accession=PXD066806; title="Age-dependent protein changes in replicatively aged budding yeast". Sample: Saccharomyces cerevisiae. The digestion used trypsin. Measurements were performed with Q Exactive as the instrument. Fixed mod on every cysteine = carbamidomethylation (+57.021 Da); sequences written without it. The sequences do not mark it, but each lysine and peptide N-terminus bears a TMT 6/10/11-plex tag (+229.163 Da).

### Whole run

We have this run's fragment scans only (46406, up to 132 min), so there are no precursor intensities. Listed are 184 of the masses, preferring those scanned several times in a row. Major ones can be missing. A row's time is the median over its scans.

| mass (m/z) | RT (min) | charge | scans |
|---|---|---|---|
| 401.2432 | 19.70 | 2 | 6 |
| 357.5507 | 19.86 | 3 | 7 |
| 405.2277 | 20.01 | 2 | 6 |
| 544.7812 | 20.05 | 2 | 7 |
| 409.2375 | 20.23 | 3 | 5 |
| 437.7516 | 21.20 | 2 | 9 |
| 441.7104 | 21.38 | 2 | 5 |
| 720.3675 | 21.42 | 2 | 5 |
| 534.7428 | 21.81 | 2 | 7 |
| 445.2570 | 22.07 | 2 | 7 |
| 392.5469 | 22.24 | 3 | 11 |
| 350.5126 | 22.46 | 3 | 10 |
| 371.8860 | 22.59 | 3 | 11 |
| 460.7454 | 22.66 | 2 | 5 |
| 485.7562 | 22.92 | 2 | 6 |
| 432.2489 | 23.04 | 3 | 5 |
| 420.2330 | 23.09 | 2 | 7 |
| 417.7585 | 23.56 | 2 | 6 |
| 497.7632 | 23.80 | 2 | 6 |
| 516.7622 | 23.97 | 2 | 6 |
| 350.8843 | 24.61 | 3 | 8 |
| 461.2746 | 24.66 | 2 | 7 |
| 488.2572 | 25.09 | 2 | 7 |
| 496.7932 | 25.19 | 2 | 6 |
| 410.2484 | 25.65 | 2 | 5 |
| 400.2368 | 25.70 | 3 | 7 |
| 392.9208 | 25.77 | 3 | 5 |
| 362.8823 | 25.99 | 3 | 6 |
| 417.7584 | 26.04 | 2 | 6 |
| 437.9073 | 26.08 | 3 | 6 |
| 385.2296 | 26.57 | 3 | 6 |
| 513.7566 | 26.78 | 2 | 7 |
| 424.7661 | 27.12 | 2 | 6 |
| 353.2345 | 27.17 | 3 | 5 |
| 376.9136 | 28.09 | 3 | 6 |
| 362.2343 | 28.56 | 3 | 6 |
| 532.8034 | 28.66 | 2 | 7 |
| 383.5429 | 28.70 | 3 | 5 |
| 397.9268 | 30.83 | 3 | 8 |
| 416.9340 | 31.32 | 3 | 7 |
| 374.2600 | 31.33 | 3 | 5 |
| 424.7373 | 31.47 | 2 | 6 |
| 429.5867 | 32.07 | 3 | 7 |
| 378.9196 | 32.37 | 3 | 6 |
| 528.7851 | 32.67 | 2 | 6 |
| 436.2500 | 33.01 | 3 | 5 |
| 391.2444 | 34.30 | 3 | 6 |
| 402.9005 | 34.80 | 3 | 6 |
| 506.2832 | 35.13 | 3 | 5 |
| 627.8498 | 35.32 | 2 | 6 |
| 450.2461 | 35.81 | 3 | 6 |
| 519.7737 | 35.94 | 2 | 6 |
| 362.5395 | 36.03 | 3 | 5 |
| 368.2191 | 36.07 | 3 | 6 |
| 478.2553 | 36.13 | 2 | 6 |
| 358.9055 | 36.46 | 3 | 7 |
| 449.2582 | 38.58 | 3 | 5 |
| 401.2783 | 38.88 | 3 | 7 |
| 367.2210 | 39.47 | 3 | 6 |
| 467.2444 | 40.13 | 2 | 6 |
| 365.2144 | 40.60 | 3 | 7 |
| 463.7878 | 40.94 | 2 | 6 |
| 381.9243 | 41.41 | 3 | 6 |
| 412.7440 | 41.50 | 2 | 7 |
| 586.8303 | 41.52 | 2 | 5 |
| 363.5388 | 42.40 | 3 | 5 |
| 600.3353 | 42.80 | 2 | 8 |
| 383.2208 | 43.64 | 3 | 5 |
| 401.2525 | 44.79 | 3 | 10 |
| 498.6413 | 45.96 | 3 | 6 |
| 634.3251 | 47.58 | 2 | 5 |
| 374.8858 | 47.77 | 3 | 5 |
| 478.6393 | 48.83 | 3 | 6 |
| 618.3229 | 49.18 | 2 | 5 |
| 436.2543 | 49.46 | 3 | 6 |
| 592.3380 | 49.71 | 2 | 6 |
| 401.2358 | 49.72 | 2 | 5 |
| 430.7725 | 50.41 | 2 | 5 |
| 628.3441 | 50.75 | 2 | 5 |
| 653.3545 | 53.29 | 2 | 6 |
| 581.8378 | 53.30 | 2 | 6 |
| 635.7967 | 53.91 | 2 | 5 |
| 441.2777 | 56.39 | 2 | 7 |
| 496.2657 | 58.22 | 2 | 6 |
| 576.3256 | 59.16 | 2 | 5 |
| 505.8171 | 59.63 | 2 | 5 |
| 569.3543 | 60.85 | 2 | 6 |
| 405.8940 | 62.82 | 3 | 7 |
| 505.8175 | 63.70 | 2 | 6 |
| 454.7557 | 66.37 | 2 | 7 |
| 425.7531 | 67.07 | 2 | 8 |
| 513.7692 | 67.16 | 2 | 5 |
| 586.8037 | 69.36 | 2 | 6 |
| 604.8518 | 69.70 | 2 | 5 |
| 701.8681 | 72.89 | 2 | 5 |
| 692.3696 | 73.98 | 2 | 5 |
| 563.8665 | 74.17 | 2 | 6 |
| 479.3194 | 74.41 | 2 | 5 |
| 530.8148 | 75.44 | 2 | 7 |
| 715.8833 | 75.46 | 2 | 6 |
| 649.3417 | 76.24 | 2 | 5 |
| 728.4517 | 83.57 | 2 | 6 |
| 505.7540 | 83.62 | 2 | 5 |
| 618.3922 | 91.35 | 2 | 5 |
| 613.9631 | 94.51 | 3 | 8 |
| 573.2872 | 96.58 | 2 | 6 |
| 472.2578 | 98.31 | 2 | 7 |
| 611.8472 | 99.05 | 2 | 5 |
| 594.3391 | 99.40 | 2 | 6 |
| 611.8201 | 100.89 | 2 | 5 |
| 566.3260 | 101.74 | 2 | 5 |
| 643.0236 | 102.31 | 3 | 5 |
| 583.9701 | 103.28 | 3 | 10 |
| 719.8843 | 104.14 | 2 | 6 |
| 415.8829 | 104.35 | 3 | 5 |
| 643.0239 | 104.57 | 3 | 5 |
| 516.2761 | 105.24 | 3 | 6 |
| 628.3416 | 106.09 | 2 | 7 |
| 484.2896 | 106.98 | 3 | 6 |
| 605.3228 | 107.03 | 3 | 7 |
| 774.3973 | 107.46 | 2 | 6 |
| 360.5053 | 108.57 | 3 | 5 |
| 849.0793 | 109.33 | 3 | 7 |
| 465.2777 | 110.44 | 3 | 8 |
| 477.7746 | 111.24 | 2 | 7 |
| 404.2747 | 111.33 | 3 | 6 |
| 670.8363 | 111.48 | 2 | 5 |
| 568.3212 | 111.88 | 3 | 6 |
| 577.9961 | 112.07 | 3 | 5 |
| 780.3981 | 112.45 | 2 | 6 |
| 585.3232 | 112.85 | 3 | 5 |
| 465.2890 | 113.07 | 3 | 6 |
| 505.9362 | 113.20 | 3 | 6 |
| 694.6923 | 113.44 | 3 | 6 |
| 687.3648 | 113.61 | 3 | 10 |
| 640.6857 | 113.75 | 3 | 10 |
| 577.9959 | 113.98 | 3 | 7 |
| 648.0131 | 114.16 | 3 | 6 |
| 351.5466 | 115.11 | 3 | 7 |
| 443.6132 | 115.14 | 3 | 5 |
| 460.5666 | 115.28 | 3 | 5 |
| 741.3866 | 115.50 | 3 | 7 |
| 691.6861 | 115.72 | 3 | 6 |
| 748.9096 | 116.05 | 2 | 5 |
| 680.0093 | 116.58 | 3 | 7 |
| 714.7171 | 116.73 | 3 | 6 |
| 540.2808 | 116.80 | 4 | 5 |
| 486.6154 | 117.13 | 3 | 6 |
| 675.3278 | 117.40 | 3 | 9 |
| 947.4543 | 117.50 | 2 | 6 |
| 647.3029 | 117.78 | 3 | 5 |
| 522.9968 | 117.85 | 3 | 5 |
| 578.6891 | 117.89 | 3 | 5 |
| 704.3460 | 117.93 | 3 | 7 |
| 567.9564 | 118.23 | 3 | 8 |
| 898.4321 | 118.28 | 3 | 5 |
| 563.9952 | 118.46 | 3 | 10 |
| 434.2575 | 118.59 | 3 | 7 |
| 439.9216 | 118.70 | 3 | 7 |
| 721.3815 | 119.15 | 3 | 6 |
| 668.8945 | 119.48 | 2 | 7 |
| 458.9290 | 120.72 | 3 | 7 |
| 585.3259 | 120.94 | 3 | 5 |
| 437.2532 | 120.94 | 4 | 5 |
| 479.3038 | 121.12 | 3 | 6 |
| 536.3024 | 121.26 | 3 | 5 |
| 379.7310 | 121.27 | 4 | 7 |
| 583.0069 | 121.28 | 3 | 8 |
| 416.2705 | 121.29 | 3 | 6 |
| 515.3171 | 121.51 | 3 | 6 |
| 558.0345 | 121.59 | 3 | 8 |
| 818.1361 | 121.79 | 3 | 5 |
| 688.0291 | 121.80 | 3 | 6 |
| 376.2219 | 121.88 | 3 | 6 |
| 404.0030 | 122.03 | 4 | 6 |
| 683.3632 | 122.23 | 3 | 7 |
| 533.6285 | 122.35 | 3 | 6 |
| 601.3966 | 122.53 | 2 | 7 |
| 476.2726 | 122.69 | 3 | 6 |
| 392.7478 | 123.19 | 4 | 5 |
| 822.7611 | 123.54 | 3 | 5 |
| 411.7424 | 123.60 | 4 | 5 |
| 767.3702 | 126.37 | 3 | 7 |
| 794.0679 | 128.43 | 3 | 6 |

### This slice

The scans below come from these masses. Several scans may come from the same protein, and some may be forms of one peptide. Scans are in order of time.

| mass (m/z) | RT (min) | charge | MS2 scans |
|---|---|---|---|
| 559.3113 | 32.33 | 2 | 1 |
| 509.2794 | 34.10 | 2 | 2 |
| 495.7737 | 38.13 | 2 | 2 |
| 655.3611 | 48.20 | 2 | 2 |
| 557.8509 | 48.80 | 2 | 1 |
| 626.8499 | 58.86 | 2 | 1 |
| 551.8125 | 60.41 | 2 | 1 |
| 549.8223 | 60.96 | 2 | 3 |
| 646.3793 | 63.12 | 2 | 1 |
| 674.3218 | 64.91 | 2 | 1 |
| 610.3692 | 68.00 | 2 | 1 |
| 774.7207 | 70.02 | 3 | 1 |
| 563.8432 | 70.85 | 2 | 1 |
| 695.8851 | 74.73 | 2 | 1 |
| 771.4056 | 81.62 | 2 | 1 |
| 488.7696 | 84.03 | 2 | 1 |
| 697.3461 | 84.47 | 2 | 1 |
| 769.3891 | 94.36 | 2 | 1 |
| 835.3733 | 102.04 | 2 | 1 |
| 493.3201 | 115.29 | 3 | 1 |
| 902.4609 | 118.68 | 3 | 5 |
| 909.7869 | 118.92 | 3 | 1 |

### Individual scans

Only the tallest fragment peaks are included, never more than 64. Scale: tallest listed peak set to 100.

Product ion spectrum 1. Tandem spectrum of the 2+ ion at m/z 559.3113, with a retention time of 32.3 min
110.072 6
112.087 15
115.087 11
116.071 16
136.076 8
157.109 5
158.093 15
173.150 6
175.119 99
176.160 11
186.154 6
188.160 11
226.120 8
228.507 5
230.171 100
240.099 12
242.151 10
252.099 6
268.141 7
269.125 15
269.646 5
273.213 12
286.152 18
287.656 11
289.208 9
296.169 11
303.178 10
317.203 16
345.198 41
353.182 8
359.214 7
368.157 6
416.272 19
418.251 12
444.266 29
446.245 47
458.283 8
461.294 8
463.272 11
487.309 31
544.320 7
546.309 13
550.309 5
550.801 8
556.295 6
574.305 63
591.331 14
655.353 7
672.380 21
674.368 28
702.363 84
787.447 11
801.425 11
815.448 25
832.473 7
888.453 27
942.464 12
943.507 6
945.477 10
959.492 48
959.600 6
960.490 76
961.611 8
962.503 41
Rank 1: SEQQLQR (prob. 99%)
Protein: cAMP-dependent protein kinase regulatory subunit (BCY1, P07278)
Matched peaks: 175.119 (y1), 303.178 (y2), 544.320 (y4), 672.380 (y5), 801.425 (y6), 317.203 (b1), 446.245 (b2), 574.305 (b3), 702.363 (b4), 815.448 (b5), 943.507 (b6), 157.109 (y1-H2O), 158.093 (y1-NH3), 286.152 (y2-NH3), 655.353 (y5-NH3), 556.295 (b3-H2O), 289.208 (a1), 418.251 (a2), 546.309 (a3), 674.368 (a4), 787.447 (a5), 550.309 (p-H2O(2+)), 550.801 (p-NH3(2+)), 112.087 (imm(R-NH3)), 230.171 (intact tag)

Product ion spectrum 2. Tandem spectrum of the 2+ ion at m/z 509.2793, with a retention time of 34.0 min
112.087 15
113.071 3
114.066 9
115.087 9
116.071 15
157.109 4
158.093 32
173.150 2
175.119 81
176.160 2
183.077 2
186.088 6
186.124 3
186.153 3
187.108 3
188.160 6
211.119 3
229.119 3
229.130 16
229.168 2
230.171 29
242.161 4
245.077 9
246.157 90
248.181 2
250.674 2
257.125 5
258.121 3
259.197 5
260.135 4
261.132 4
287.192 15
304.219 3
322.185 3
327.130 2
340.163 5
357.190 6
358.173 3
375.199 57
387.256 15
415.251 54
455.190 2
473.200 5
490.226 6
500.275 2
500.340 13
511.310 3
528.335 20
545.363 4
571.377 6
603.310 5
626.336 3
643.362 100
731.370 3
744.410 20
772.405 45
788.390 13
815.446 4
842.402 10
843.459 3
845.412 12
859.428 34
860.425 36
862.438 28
Rank 1: GQIDEAR (prob. 99%)
Protein: Low-affinity glucose transporter HXT3 (HXT3, P32466)
Matched peaks: 175.119 (y1), 246.157 (y2), 375.199 (y3), 490.226 (y4), 603.310 (y5), 731.370 (y6), 287.192 (b1), 415.251 (b2), 528.335 (b3), 643.362 (b4), 772.405 (b5), 157.109 (y1-H2O), 158.093 (y1-NH3), 229.130 (y2-NH3), 357.190 (y3-H2O), 358.173 (y3-NH3), 473.200 (y4-NH3), 511.310 (b3-NH3), 626.336 (b4-NH3), 259.197 (a1), 387.256 (a2), 500.340 (a3), 744.410 (a5), 500.275 (p-H2O(2+)), 229.119 (ID internal), 245.077 (DE internal), 112.087 (imm(R-NH3)), 230.171 (intact tag)

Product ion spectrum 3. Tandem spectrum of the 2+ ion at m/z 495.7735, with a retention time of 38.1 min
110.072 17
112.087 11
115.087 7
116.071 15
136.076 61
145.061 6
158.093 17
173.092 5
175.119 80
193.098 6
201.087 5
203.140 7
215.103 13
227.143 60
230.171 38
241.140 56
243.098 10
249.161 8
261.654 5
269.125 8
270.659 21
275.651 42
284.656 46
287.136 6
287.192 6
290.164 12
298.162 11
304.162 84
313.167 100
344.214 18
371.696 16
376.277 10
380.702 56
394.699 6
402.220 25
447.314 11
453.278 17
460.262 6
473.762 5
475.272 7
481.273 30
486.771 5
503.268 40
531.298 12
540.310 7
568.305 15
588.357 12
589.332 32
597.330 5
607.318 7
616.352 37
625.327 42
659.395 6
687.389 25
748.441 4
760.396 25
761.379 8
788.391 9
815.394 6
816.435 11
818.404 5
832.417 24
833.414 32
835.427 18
Rank 1: GDTLAER (prob. 98%)
Protein: Dihydroxy-acid dehydratase, mitochondrial (ILV3, P39522)
Matched peaks: 175.119 (y1), 304.162 (y2), 589.332 (y5), 287.192 (b1), 402.220 (b2), 503.268 (b3), 616.352 (b4), 687.389 (b5), 816.435 (b6), 158.093 (y1-NH3), 287.136 (y2-NH3), 475.272 (a3), 588.357 (a4), 659.395 (a5), 486.771 (p-H2O(2+)), 112.087 (imm(R-NH3)), 230.171 (intact tag)

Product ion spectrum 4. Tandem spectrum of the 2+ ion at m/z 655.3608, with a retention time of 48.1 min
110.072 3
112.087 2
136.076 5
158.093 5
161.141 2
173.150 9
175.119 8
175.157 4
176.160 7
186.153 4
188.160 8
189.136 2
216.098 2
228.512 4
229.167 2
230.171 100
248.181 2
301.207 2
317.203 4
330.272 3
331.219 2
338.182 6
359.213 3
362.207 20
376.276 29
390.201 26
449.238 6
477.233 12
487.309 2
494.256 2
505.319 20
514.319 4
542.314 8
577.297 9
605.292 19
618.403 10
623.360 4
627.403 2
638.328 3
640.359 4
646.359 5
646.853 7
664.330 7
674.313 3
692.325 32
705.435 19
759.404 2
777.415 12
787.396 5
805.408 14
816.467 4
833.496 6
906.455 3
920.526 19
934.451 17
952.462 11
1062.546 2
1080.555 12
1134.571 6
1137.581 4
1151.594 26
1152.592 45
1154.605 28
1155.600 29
Rank 1: CSQSIEK (prob. 99%)
Protein: Dihydroxy-acid dehydratase, mitochondrial (ILV3, P39522)
Matched peaks: 376.276 (y1), 505.319 (y2), 618.403 (y3), 705.435 (y4), 833.496 (y5), 920.526 (y6), 390.201 (b1), 477.233 (b2), 605.292 (b3), 692.325 (b4), 805.408 (b5), 934.451 (b6), 487.309 (y2-H2O), 816.467 (y5-NH3), 674.313 (b4-H2O), 787.396 (b5-H2O), 362.207 (a1), 449.238 (a2), 577.297 (a3), 664.330 (a4), 777.415 (a5), 906.455 (a6), 646.359 (p-H2O(2+)), 646.853 (p-NH3(2+)), 216.098 (SQ internal), 230.171 (intact tag)

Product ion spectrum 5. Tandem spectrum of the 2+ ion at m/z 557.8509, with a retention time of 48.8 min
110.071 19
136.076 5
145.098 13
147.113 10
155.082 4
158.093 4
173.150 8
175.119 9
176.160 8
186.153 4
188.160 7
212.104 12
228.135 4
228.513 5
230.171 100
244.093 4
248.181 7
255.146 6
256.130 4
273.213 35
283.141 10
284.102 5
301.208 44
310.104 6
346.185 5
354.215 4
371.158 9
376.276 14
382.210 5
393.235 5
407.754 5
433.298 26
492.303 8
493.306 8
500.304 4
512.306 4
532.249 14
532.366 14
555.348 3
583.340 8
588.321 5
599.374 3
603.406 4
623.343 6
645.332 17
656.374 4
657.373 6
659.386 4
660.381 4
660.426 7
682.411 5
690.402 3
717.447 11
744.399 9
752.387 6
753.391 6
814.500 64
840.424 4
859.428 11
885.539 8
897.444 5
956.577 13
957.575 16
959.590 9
Rank 1: APGGAVGK (prob. 99%)
Protein: Dihydroxy-acid dehydratase, mitochondrial (ILV3, P39522)
Matched peaks: 376.276 (y1), 433.298 (y2), 532.366 (y3), 603.406 (y4), 660.426 (y5), 717.447 (y6), 814.500 (y7), 407.754 (y7(2+)), 301.208 (b1), 512.306 (b4), 583.340 (b5), 682.411 (b6), 273.213 (a1), 555.348 (a5), 212.104 (PGG internal), 228.135 (GAV internal), 283.141 (PGGA internal), 382.210 (PGGAV internal), 230.171 (intact tag)

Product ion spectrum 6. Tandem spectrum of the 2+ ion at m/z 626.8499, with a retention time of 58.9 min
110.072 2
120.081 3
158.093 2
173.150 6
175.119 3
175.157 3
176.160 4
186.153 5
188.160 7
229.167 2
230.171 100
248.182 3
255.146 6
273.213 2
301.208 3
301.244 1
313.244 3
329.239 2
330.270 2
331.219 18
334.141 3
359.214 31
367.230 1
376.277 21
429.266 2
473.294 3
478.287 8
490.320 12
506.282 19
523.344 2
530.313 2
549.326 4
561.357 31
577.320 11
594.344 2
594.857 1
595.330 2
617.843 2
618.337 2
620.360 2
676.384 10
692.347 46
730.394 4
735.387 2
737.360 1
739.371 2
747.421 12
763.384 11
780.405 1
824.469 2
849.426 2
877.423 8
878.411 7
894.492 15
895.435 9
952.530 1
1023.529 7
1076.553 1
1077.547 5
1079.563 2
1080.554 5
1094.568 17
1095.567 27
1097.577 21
Rank 1: EFADANK (prob. 99%)
Protein: GTP-binding protein YPT1 (YPT1, P01123)
Matched peaks: 376.277 (y1), 490.320 (y2), 561.357 (y3), 676.384 (y4), 747.421 (y5), 894.492 (y6), 359.214 (b1), 506.282 (b2), 577.320 (b3), 692.347 (b4), 763.384 (b5), 877.423 (b6), 473.294 (y2-NH3), 730.394 (y5-NH3), 331.219 (a1), 478.287 (a2), 549.326 (a3), 735.387 (a5), 849.426 (a6), 617.843 (p-H2O(2+)), 618.337 (p-NH3(2+)), 334.141 (FAD internal), 120.081 (imm(F)), 230.171 (intact tag)

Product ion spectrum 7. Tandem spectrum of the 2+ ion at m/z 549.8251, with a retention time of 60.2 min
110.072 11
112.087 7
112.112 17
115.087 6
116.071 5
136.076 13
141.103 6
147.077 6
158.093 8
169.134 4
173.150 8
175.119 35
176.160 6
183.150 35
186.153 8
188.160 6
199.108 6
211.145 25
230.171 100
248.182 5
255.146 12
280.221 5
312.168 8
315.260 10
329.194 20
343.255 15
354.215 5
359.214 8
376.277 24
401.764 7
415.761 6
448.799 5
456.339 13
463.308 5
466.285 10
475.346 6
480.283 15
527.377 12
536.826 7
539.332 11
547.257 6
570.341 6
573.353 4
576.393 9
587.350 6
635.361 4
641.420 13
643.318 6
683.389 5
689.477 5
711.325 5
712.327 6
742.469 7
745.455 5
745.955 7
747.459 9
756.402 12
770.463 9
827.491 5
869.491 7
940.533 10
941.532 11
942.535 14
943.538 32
Rank 1: LLANEGPR (prob. 99%)
Protein: Mitochondrial glycine transporter YMC1 (YMC1, P32331)
Matched peaks: 175.119 (y1), 329.194 (y3), 643.318 (y6), 756.402 (y7), 343.255 (b1), 456.339 (b2), 527.377 (b3), 641.420 (b4), 770.463 (b5), 827.491 (b6), 158.093 (y1-NH3), 255.146 (y2-NH3), 312.168 (y3-NH3), 315.260 (a1), 742.469 (a5), 112.087 (imm(R-NH3)), 230.171 (intact tag)

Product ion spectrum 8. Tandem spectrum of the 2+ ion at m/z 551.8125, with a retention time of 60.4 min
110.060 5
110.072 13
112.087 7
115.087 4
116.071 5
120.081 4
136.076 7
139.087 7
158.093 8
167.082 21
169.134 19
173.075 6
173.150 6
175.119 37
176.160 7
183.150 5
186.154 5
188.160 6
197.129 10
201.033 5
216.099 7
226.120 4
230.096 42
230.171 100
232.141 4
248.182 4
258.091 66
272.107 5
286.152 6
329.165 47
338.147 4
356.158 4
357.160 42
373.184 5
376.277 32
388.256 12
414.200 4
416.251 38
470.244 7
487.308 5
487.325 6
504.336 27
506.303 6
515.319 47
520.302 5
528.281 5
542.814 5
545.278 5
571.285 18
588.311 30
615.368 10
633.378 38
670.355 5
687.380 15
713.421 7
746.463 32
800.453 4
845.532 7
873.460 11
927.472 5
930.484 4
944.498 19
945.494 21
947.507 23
Rank 1: WVPTSQR (prob. 98%)
Protein: Low-affinity glucose transporter HXT3 (HXT3, P32466)
Matched peaks: 175.119 (y1), 588.311 (y5), 687.380 (y6), 416.251 (b1), 515.319 (b2), 713.421 (b4), 800.453 (b5), 158.093 (y1-NH3), 286.152 (y2-NH3), 373.184 (y3-NH3), 571.285 (y5-NH3), 670.355 (y6-NH3), 388.256 (a1), 487.325 (a2), 542.814 (p-H2O(2+)), 414.200 (PTSQ internal), 112.087 (imm(R-NH3)), 230.171 (intact tag)

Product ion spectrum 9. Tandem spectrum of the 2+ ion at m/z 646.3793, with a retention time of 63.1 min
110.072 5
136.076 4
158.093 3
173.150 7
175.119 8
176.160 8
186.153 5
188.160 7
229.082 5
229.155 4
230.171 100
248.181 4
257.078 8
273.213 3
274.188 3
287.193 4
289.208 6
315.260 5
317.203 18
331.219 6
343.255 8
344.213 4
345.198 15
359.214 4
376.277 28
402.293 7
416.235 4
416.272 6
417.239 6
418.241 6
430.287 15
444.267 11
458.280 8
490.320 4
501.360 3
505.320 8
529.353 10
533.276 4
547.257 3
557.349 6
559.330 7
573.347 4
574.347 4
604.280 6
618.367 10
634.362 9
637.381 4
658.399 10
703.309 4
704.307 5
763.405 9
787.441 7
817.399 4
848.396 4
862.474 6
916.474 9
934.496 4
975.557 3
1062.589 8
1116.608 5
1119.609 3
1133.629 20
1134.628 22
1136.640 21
Rank 1: SLVEEEK (prob. 90%)
Protein: GPN-loop GTPase 2 (GPN2, Q08726)
Matched peaks: 376.277 (y1), 505.320 (y2), 634.362 (y3), 763.405 (y4), 862.474 (y5), 975.557 (y6), 317.203 (b1), 430.287 (b2), 529.353 (b3), 658.399 (b4), 787.441 (b5), 289.208 (a1), 402.293 (a2), 501.360 (a3), 637.381 (p-H2O(2+)), 230.171 (intact tag)

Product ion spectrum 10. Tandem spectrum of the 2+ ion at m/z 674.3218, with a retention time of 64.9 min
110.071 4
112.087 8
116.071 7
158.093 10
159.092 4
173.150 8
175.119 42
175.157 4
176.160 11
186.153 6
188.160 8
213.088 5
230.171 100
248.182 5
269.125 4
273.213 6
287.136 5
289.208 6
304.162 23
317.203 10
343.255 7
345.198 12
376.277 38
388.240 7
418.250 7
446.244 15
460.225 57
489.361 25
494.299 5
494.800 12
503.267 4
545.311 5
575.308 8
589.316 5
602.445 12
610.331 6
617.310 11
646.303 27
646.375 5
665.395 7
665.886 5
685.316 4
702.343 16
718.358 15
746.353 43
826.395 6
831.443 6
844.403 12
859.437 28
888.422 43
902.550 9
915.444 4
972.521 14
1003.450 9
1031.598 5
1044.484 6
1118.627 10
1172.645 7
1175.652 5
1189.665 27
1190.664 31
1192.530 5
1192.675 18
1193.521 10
Rank 1: DDWPTAEER (prob. 99%)
Protein: Nucleolar protein 9 (NOP9, P47077)
Matched peaks: 175.119 (y1), 304.162 (y2), 702.343 (y6), 888.422 (y7), 1003.450 (y8), 345.198 (b1), 460.225 (b2), 646.303 (b3), 844.403 (b5), 915.444 (b6), 1044.484 (b7), 158.093 (y1-NH3), 287.136 (y2-NH3), 685.316 (y6-NH3), 826.395 (b5-H2O), 317.203 (a1), 112.087 (imm(R-NH3)), 159.092 (imm(W)), 230.171 (intact tag)

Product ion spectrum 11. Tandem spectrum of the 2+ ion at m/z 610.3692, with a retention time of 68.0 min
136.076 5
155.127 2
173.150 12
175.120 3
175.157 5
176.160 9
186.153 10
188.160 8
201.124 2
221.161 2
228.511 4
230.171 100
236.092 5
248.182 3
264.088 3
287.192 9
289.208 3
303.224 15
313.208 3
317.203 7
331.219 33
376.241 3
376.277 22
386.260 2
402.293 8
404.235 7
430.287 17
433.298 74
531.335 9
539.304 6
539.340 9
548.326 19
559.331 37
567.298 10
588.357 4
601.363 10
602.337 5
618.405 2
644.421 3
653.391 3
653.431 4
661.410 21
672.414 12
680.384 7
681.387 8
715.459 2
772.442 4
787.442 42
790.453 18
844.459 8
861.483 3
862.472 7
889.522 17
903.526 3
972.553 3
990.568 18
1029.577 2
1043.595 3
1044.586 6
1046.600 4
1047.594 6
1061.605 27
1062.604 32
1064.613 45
Rank 1: TVELDGK (prob. 99%)
Protein: GTP-binding protein YPT1 (YPT1, P01123)
Matched peaks: 376.277 (y1), 433.298 (y2), 548.326 (y3), 661.410 (y4), 790.453 (y5), 889.522 (y6), 331.219 (b1), 430.287 (b2), 559.331 (b3), 672.414 (b4), 787.442 (b5), 844.459 (b6), 772.442 (y5-H2O), 303.224 (a1), 402.293 (a2), 531.335 (a3), 644.421 (a4), 601.363 (p-H2O(2+)), 230.171 (intact tag)

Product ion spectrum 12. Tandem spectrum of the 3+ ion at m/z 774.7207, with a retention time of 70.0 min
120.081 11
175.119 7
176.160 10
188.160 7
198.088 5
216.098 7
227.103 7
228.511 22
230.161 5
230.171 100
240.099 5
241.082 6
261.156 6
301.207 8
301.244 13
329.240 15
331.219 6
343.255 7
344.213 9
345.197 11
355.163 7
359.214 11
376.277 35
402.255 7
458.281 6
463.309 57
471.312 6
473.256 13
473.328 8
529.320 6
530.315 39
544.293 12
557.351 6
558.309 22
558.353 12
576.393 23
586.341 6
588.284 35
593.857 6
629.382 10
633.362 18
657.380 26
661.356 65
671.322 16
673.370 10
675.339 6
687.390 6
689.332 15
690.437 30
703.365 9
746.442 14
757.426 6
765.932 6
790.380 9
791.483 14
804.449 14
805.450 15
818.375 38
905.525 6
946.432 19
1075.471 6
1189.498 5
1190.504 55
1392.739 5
Rank 1: NEDTEQEDINNTNLSK (prob. 99%)
Protein: Histidine permease (HIP1, P06775)
Matched peaks: 376.277 (y1), 463.309 (y2), 576.393 (y3), 690.437 (y4), 791.483 (y5), 905.525 (y6), 344.213 (b1), 473.256 (b2), 588.284 (b3), 689.332 (b4), 818.375 (b5), 946.432 (b6), 1075.471 (b7), 1190.504 (b8), 671.322 (b4-H2O), 790.380 (a5), 230.171 (intact tag)

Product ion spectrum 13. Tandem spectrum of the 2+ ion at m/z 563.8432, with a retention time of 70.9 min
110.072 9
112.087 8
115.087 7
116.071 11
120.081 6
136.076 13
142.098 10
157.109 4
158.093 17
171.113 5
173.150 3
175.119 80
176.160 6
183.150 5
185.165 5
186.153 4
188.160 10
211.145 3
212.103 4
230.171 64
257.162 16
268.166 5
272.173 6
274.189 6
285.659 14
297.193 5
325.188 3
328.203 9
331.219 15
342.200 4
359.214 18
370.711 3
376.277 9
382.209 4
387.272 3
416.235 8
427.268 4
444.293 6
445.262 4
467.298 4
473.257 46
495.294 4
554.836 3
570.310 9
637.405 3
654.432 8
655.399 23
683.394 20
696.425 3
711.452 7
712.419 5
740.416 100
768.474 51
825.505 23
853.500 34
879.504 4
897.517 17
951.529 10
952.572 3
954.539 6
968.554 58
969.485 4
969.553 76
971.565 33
Rank 1: EGGPIGLVR (prob. 99%)
Protein: Dihydroxy-acid dehydratase, mitochondrial (ILV3, P39522)
Matched peaks: 175.119 (y1), 274.189 (y2), 387.272 (y3), 444.293 (y4), 654.432 (y6), 711.452 (y7), 768.474 (y8), 359.214 (b1), 416.235 (b2), 473.257 (b3), 570.310 (b4), 683.394 (b5), 740.416 (b6), 853.500 (b7), 952.572 (b8), 157.109 (y1-H2O), 158.093 (y1-NH3), 257.162 (y2-NH3), 427.268 (y4-NH3), 637.405 (y6-NH3), 331.219 (a1), 445.262 (a3), 655.399 (a5), 712.419 (a6), 825.505 (a7), 554.836 (p-H2O(2+)), 171.113 (IG internal), 183.150 (PI-CO internal), 211.145 (PI internal), 212.103 (GGP internal), 268.166 (GPI internal), 325.188 (GGPI internal), 112.087 (imm(R-NH3)), 230.171 (intact tag)

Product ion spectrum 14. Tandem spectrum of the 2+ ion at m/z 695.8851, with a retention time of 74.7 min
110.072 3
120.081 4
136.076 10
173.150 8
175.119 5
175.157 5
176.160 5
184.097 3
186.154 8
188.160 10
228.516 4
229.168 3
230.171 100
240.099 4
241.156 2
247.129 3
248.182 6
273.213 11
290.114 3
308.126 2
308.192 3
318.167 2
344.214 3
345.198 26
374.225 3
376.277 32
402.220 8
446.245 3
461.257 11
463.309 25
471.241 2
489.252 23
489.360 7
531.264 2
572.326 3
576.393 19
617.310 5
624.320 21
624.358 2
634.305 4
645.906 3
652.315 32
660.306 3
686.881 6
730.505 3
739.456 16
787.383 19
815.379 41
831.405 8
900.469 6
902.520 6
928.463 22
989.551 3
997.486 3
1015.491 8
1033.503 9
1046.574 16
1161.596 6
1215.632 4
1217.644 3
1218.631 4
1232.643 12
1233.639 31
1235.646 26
Rank 1: DGSYYLSK (prob. 99%)
Protein: Low-affinity glucose transporter HXT3 (HXT3, P32466)
Matched peaks: 376.277 (y1), 463.309 (y2), 576.393 (y3), 739.456 (y4), 902.520 (y5), 989.551 (y6), 1046.574 (y7), 345.198 (b1), 402.220 (b2), 489.252 (b3), 652.315 (b4), 815.379 (b5), 928.463 (b6), 1015.491 (b7), 471.241 (b3-H2O), 634.305 (b4-H2O), 997.486 (b7-H2O), 374.225 (a2), 461.257 (a3), 624.320 (a4), 787.383 (a5), 900.469 (a6), 686.881 (p-H2O(2+)), 290.114 (GSY-H2O internal), 308.126 (GSY internal), 136.076 (imm(Y)), 230.171 (intact tag)

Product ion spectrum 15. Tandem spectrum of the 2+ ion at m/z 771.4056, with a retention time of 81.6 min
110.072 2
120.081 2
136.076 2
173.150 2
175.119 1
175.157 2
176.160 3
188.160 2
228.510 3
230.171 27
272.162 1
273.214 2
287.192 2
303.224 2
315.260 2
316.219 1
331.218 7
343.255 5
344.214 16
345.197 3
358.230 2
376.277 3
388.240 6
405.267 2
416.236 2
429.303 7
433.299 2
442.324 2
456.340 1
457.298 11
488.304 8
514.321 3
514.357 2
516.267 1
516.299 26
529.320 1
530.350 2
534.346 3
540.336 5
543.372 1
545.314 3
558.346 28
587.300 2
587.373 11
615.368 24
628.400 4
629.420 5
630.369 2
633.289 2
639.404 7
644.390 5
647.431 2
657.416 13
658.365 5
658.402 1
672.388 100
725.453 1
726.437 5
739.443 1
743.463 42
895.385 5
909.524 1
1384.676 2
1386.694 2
Rank 1: QCDFDITGK (prob. 90%)
Protein: Vacuolar protein sorting/targeting protein VPS10 (PEP1, P32319)
Matched peaks: 376.277 (y1), 433.299 (y2), 534.346 (y3), 647.431 (y4), 909.524 (y6), 358.230 (b1), 633.289 (b3), 895.385 (b5), 629.420 (y4-H2O), 120.081 (imm(F)), 230.171 (intact tag)

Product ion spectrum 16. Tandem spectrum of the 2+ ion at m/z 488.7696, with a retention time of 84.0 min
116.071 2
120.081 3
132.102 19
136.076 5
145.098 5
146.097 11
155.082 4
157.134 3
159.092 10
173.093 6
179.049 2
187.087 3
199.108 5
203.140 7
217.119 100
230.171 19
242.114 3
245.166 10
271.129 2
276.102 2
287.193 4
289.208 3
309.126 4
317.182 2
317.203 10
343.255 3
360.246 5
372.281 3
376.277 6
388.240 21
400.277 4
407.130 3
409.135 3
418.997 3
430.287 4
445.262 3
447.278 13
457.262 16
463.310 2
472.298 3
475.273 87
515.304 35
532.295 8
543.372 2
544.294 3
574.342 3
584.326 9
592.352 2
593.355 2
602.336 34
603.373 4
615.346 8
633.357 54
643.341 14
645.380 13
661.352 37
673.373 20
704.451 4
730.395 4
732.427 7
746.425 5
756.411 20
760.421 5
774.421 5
Rank 1: SASWVPT (prob. 95%)
Protein: Low-affinity glucose transporter HXT3 (HXT3, P32466)
Matched peaks: 217.119 (y2), 317.203 (b1), 388.240 (b2), 475.273 (b3), 661.352 (b4), 760.421 (b5), 199.108 (y2-H2O), 457.262 (b3-H2O), 643.341 (b4-H2O), 289.208 (a1), 360.246 (a2), 447.278 (a3), 633.357 (a4), 732.427 (a5), 159.092 (imm(W)), 230.171 (intact tag)

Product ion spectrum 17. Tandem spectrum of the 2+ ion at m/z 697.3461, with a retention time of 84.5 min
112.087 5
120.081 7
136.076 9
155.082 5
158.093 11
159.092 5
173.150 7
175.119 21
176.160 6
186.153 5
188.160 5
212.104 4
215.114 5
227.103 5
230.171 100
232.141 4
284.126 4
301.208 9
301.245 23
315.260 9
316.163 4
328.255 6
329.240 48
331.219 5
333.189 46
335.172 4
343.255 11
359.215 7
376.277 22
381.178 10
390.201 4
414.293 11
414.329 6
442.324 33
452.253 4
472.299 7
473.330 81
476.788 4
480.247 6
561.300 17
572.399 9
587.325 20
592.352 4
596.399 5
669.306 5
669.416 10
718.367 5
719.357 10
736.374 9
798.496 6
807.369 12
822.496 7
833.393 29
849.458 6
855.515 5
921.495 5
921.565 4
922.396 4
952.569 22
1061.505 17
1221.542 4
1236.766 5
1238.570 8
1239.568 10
Rank 1: LEDMDLDTGR (prob. 99%)
Protein: Histidine permease (HIP1, P06775)
Matched peaks: 175.119 (y1), 232.141 (y2), 333.189 (y3), 561.300 (y5), 807.369 (y7), 922.396 (y8), 343.255 (b1), 472.299 (b2), 587.325 (b3), 718.367 (b4), 833.393 (b5), 1061.505 (b7), 158.093 (y1-NH3), 215.114 (y2-NH3), 316.163 (y3-NH3), 315.260 (a1), 112.087 (imm(R-NH3)), 230.171 (intact tag)

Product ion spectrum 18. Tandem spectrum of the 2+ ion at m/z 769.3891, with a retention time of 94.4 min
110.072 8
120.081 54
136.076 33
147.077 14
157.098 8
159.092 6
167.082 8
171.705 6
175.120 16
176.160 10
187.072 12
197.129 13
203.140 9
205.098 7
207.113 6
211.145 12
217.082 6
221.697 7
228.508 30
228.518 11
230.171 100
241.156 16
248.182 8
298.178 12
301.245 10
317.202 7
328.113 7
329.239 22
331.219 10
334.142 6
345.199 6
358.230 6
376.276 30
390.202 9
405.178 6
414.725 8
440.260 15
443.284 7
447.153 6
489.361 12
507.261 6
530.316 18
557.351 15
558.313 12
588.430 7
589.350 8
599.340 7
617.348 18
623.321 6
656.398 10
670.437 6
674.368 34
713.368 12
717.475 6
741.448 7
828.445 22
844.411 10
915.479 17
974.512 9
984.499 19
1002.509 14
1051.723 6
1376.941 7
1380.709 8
Rank 1: VNSSGPGSSFGELA (prob. 99%)
Protein: cAMP-dependent protein kinase regulatory subunit (BCY1, P07278)
Matched peaks: 203.140 (y2), 329.239 (b1), 443.284 (b2), 530.316 (b3), 617.348 (b4), 674.368 (b5), 828.445 (b7), 915.479 (b8), 1002.509 (b9), 599.340 (b4-H2O), 984.499 (b9-H2O), 301.245 (a1), 589.350 (a4), 974.512 (a9), 334.142 (FGE internal), 120.081 (imm(F)), 230.171 (intact tag)

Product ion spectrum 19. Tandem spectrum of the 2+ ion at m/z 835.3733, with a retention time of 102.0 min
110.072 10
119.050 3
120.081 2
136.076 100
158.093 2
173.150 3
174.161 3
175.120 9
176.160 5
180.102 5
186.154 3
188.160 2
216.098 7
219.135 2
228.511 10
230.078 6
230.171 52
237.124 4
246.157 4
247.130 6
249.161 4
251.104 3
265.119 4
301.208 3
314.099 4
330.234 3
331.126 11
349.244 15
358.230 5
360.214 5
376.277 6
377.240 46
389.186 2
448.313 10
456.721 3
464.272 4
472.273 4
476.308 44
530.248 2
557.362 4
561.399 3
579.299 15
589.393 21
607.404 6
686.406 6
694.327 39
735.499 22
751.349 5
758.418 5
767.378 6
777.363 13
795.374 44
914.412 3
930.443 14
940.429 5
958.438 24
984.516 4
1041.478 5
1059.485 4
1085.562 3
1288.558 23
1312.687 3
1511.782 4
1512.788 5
Rank 1: FSDDTYTNDYIS (prob. 99%)
Protein: GTP-binding protein YPT1 (YPT1, P01123)
Matched peaks: 219.135 (y2), 377.240 (b1), 464.272 (b2), 579.299 (b3), 694.327 (b4), 795.374 (b5), 958.438 (b6), 1059.485 (b7), 1288.558 (b9), 777.363 (b5-H2O), 940.429 (b6-H2O), 1041.478 (b7-H2O), 349.244 (a1), 767.378 (a5), 930.443 (a6), 216.098 (TN internal), 230.078 (ND internal), 237.124 (TY-CO internal), 265.119 (TY internal), 331.126 (TND internal), 120.081 (imm(F)), 136.076 (imm(Y)), 230.171 (intact tag)

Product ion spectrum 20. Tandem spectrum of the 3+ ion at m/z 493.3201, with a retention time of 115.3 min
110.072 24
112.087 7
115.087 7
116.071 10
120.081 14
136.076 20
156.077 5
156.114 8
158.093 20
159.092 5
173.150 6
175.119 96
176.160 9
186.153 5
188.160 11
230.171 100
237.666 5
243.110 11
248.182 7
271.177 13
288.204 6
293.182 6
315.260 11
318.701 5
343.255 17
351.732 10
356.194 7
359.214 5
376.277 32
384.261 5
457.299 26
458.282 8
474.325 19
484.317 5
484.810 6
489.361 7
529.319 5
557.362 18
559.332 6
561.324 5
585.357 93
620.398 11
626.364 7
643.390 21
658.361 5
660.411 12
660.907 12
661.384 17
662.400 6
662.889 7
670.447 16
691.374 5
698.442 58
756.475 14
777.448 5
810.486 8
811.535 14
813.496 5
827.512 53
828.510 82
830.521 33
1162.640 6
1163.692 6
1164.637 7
Rank 1: unidentified

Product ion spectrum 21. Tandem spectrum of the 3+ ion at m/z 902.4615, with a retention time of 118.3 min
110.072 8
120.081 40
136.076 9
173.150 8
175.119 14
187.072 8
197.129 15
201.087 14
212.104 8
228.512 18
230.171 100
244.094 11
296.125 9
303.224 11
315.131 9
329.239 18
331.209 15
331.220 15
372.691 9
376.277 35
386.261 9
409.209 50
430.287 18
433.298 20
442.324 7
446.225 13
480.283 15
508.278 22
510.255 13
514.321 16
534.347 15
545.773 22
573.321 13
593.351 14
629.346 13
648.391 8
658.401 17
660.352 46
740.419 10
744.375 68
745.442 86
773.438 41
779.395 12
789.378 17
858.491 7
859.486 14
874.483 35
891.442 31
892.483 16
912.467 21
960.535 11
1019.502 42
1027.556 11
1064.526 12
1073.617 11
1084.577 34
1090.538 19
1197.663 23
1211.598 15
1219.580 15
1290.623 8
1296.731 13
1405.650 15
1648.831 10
Rank 1: GVQDDFQAEADQVLTNPNTGK (prob. 99%)
Protein: Low-affinity glucose transporter HXT3 (HXT3, P32466)
Matched peaks: 376.277 (y1), 433.298 (y2), 534.347 (y3), 648.391 (y4), 745.442 (y5), 859.486 (y6), 960.535 (y7), 1073.617 (y8), 386.261 (b2), 514.321 (b3), 629.346 (b4), 744.375 (b5), 891.442 (b6), 1019.502 (b7), 1090.538 (b8), 1219.580 (b9), 1290.623 (b10), 1405.650 (b11), 315.131 (ADQ internal), 120.081 (imm(F)), 230.171 (intact tag)

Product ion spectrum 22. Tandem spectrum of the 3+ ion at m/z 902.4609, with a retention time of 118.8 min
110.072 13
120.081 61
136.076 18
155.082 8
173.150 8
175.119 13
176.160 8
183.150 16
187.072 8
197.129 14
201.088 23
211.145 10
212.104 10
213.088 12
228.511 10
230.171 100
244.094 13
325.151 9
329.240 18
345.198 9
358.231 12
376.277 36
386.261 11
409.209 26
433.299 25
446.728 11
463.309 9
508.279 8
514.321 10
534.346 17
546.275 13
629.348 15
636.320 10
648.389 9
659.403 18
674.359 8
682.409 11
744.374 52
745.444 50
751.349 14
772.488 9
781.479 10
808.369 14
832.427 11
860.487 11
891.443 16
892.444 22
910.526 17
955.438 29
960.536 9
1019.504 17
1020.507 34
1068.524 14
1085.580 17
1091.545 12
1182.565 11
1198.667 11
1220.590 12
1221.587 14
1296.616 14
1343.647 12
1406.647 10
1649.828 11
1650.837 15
The same precursor as scan 21. Recurring here: scan 21's b6, b7, y1, y2, y3, y4, y5 and y7.
Rank 1: GVQDDFQAEADQVLTNPNTGK (prob. 98%)
Protein: Low-affinity glucose transporter HXT3 (HXT3, P32466)
Matched peaks: 376.277 (y1), 433.299 (y2), 534.346 (y3), 648.389 (y4), 745.444 (y5), 960.536 (y7), 386.261 (b2), 514.321 (b3), 629.348 (b4), 744.374 (b5), 891.443 (b6), 1019.504 (b7), 120.081 (imm(F)), 230.171 (intact tag)

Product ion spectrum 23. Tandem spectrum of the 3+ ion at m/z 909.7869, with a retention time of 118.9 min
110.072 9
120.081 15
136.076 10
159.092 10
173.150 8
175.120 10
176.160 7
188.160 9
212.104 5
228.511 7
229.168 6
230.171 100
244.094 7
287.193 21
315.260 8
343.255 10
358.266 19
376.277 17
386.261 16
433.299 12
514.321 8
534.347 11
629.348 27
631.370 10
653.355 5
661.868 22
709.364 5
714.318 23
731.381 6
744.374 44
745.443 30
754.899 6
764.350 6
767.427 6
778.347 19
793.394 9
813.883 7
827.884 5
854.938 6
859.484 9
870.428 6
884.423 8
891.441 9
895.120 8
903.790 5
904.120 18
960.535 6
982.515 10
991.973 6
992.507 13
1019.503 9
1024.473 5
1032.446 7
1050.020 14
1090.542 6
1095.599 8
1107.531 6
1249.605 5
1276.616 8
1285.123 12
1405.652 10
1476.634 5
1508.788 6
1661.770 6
Rank 1: no reliable match

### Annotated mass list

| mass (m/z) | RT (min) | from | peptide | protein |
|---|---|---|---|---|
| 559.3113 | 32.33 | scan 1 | SEQQLQR | BCY1 |
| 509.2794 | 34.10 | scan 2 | GQIDEAR | HXT3 |
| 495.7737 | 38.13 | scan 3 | GDTLAER | ILV3 |
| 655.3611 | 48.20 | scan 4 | CSQSIEK | ILV3 |
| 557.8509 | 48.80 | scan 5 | APGGAVGK | ILV3 |
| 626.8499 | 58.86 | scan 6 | EFADANK | YPT1 |
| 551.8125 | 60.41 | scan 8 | WVPTSQR | HXT3 |
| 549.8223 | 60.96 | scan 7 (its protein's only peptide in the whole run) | LLANEGPR | YMC1 (rests on one peptide) |
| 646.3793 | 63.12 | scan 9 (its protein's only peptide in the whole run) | SLVEEEK | GPN2 (rests on one peptide) |
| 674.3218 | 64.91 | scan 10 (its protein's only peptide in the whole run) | DDWPTAEER | NOP9 (rests on one peptide) |
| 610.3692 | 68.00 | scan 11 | TVELDGK | YPT1 |
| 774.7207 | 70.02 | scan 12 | NEDTEQEDINNTNLSK | HIP1 |
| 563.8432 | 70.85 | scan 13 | EGGPIGLVR | ILV3 |
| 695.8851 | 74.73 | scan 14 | DGSYYLSK | HXT3 |
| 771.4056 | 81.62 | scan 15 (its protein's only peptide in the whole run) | QCDFDITGK | PEP1 (rests on one peptide) |
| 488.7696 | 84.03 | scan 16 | SASWVPT | HXT3 |
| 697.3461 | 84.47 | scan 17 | LEDMDLDTGR | HIP1 |
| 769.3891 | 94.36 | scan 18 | VNSSGPGSSFGELA | BCY1 |
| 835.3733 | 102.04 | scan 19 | FSDDTYTNDYIS | YPT1 |
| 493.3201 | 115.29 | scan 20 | no label | - |
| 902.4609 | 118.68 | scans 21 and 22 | GVQDDFQAEADQVLTNPNTGK | HXT3 |
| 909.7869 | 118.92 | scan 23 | no label | - |

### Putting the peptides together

- Scans 1 and 18: 2 peptides of cAMP-dependent protein kinase regulatory subunit (BCY1, P07278). These scans cover residues 168-174 and 238-251 of its 416 residues.
- Scans 2, 8, 14, 16, 21 and 22: 5 peptides of Low-affinity glucose transporter HXT3 (HXT3, P32466). These scans cover residues 36-56, 102-109, 264-270 and 534-543 of its 567 residues.
- Scans 3, 4, 5 and 13: 4 peptides of Dihydroxy-acid dehydratase, mitochondrial (ILV3, P39522). These scans cover residues 81-87, 372-378, 413-420 and 517-525 of its 585 residues.
- Scans 6, 11 and 19: 3 peptides of GTP-binding protein YPT1 (YPT1, P01123). These scans cover residues 28-39, 49-55 and 138-144 of its 206 residues.
- Scans 12 and 17: 2 peptides of Histidine permease (HIP1, P06775). These scans cover residues 73-88 and 561-570 of its 603 residues.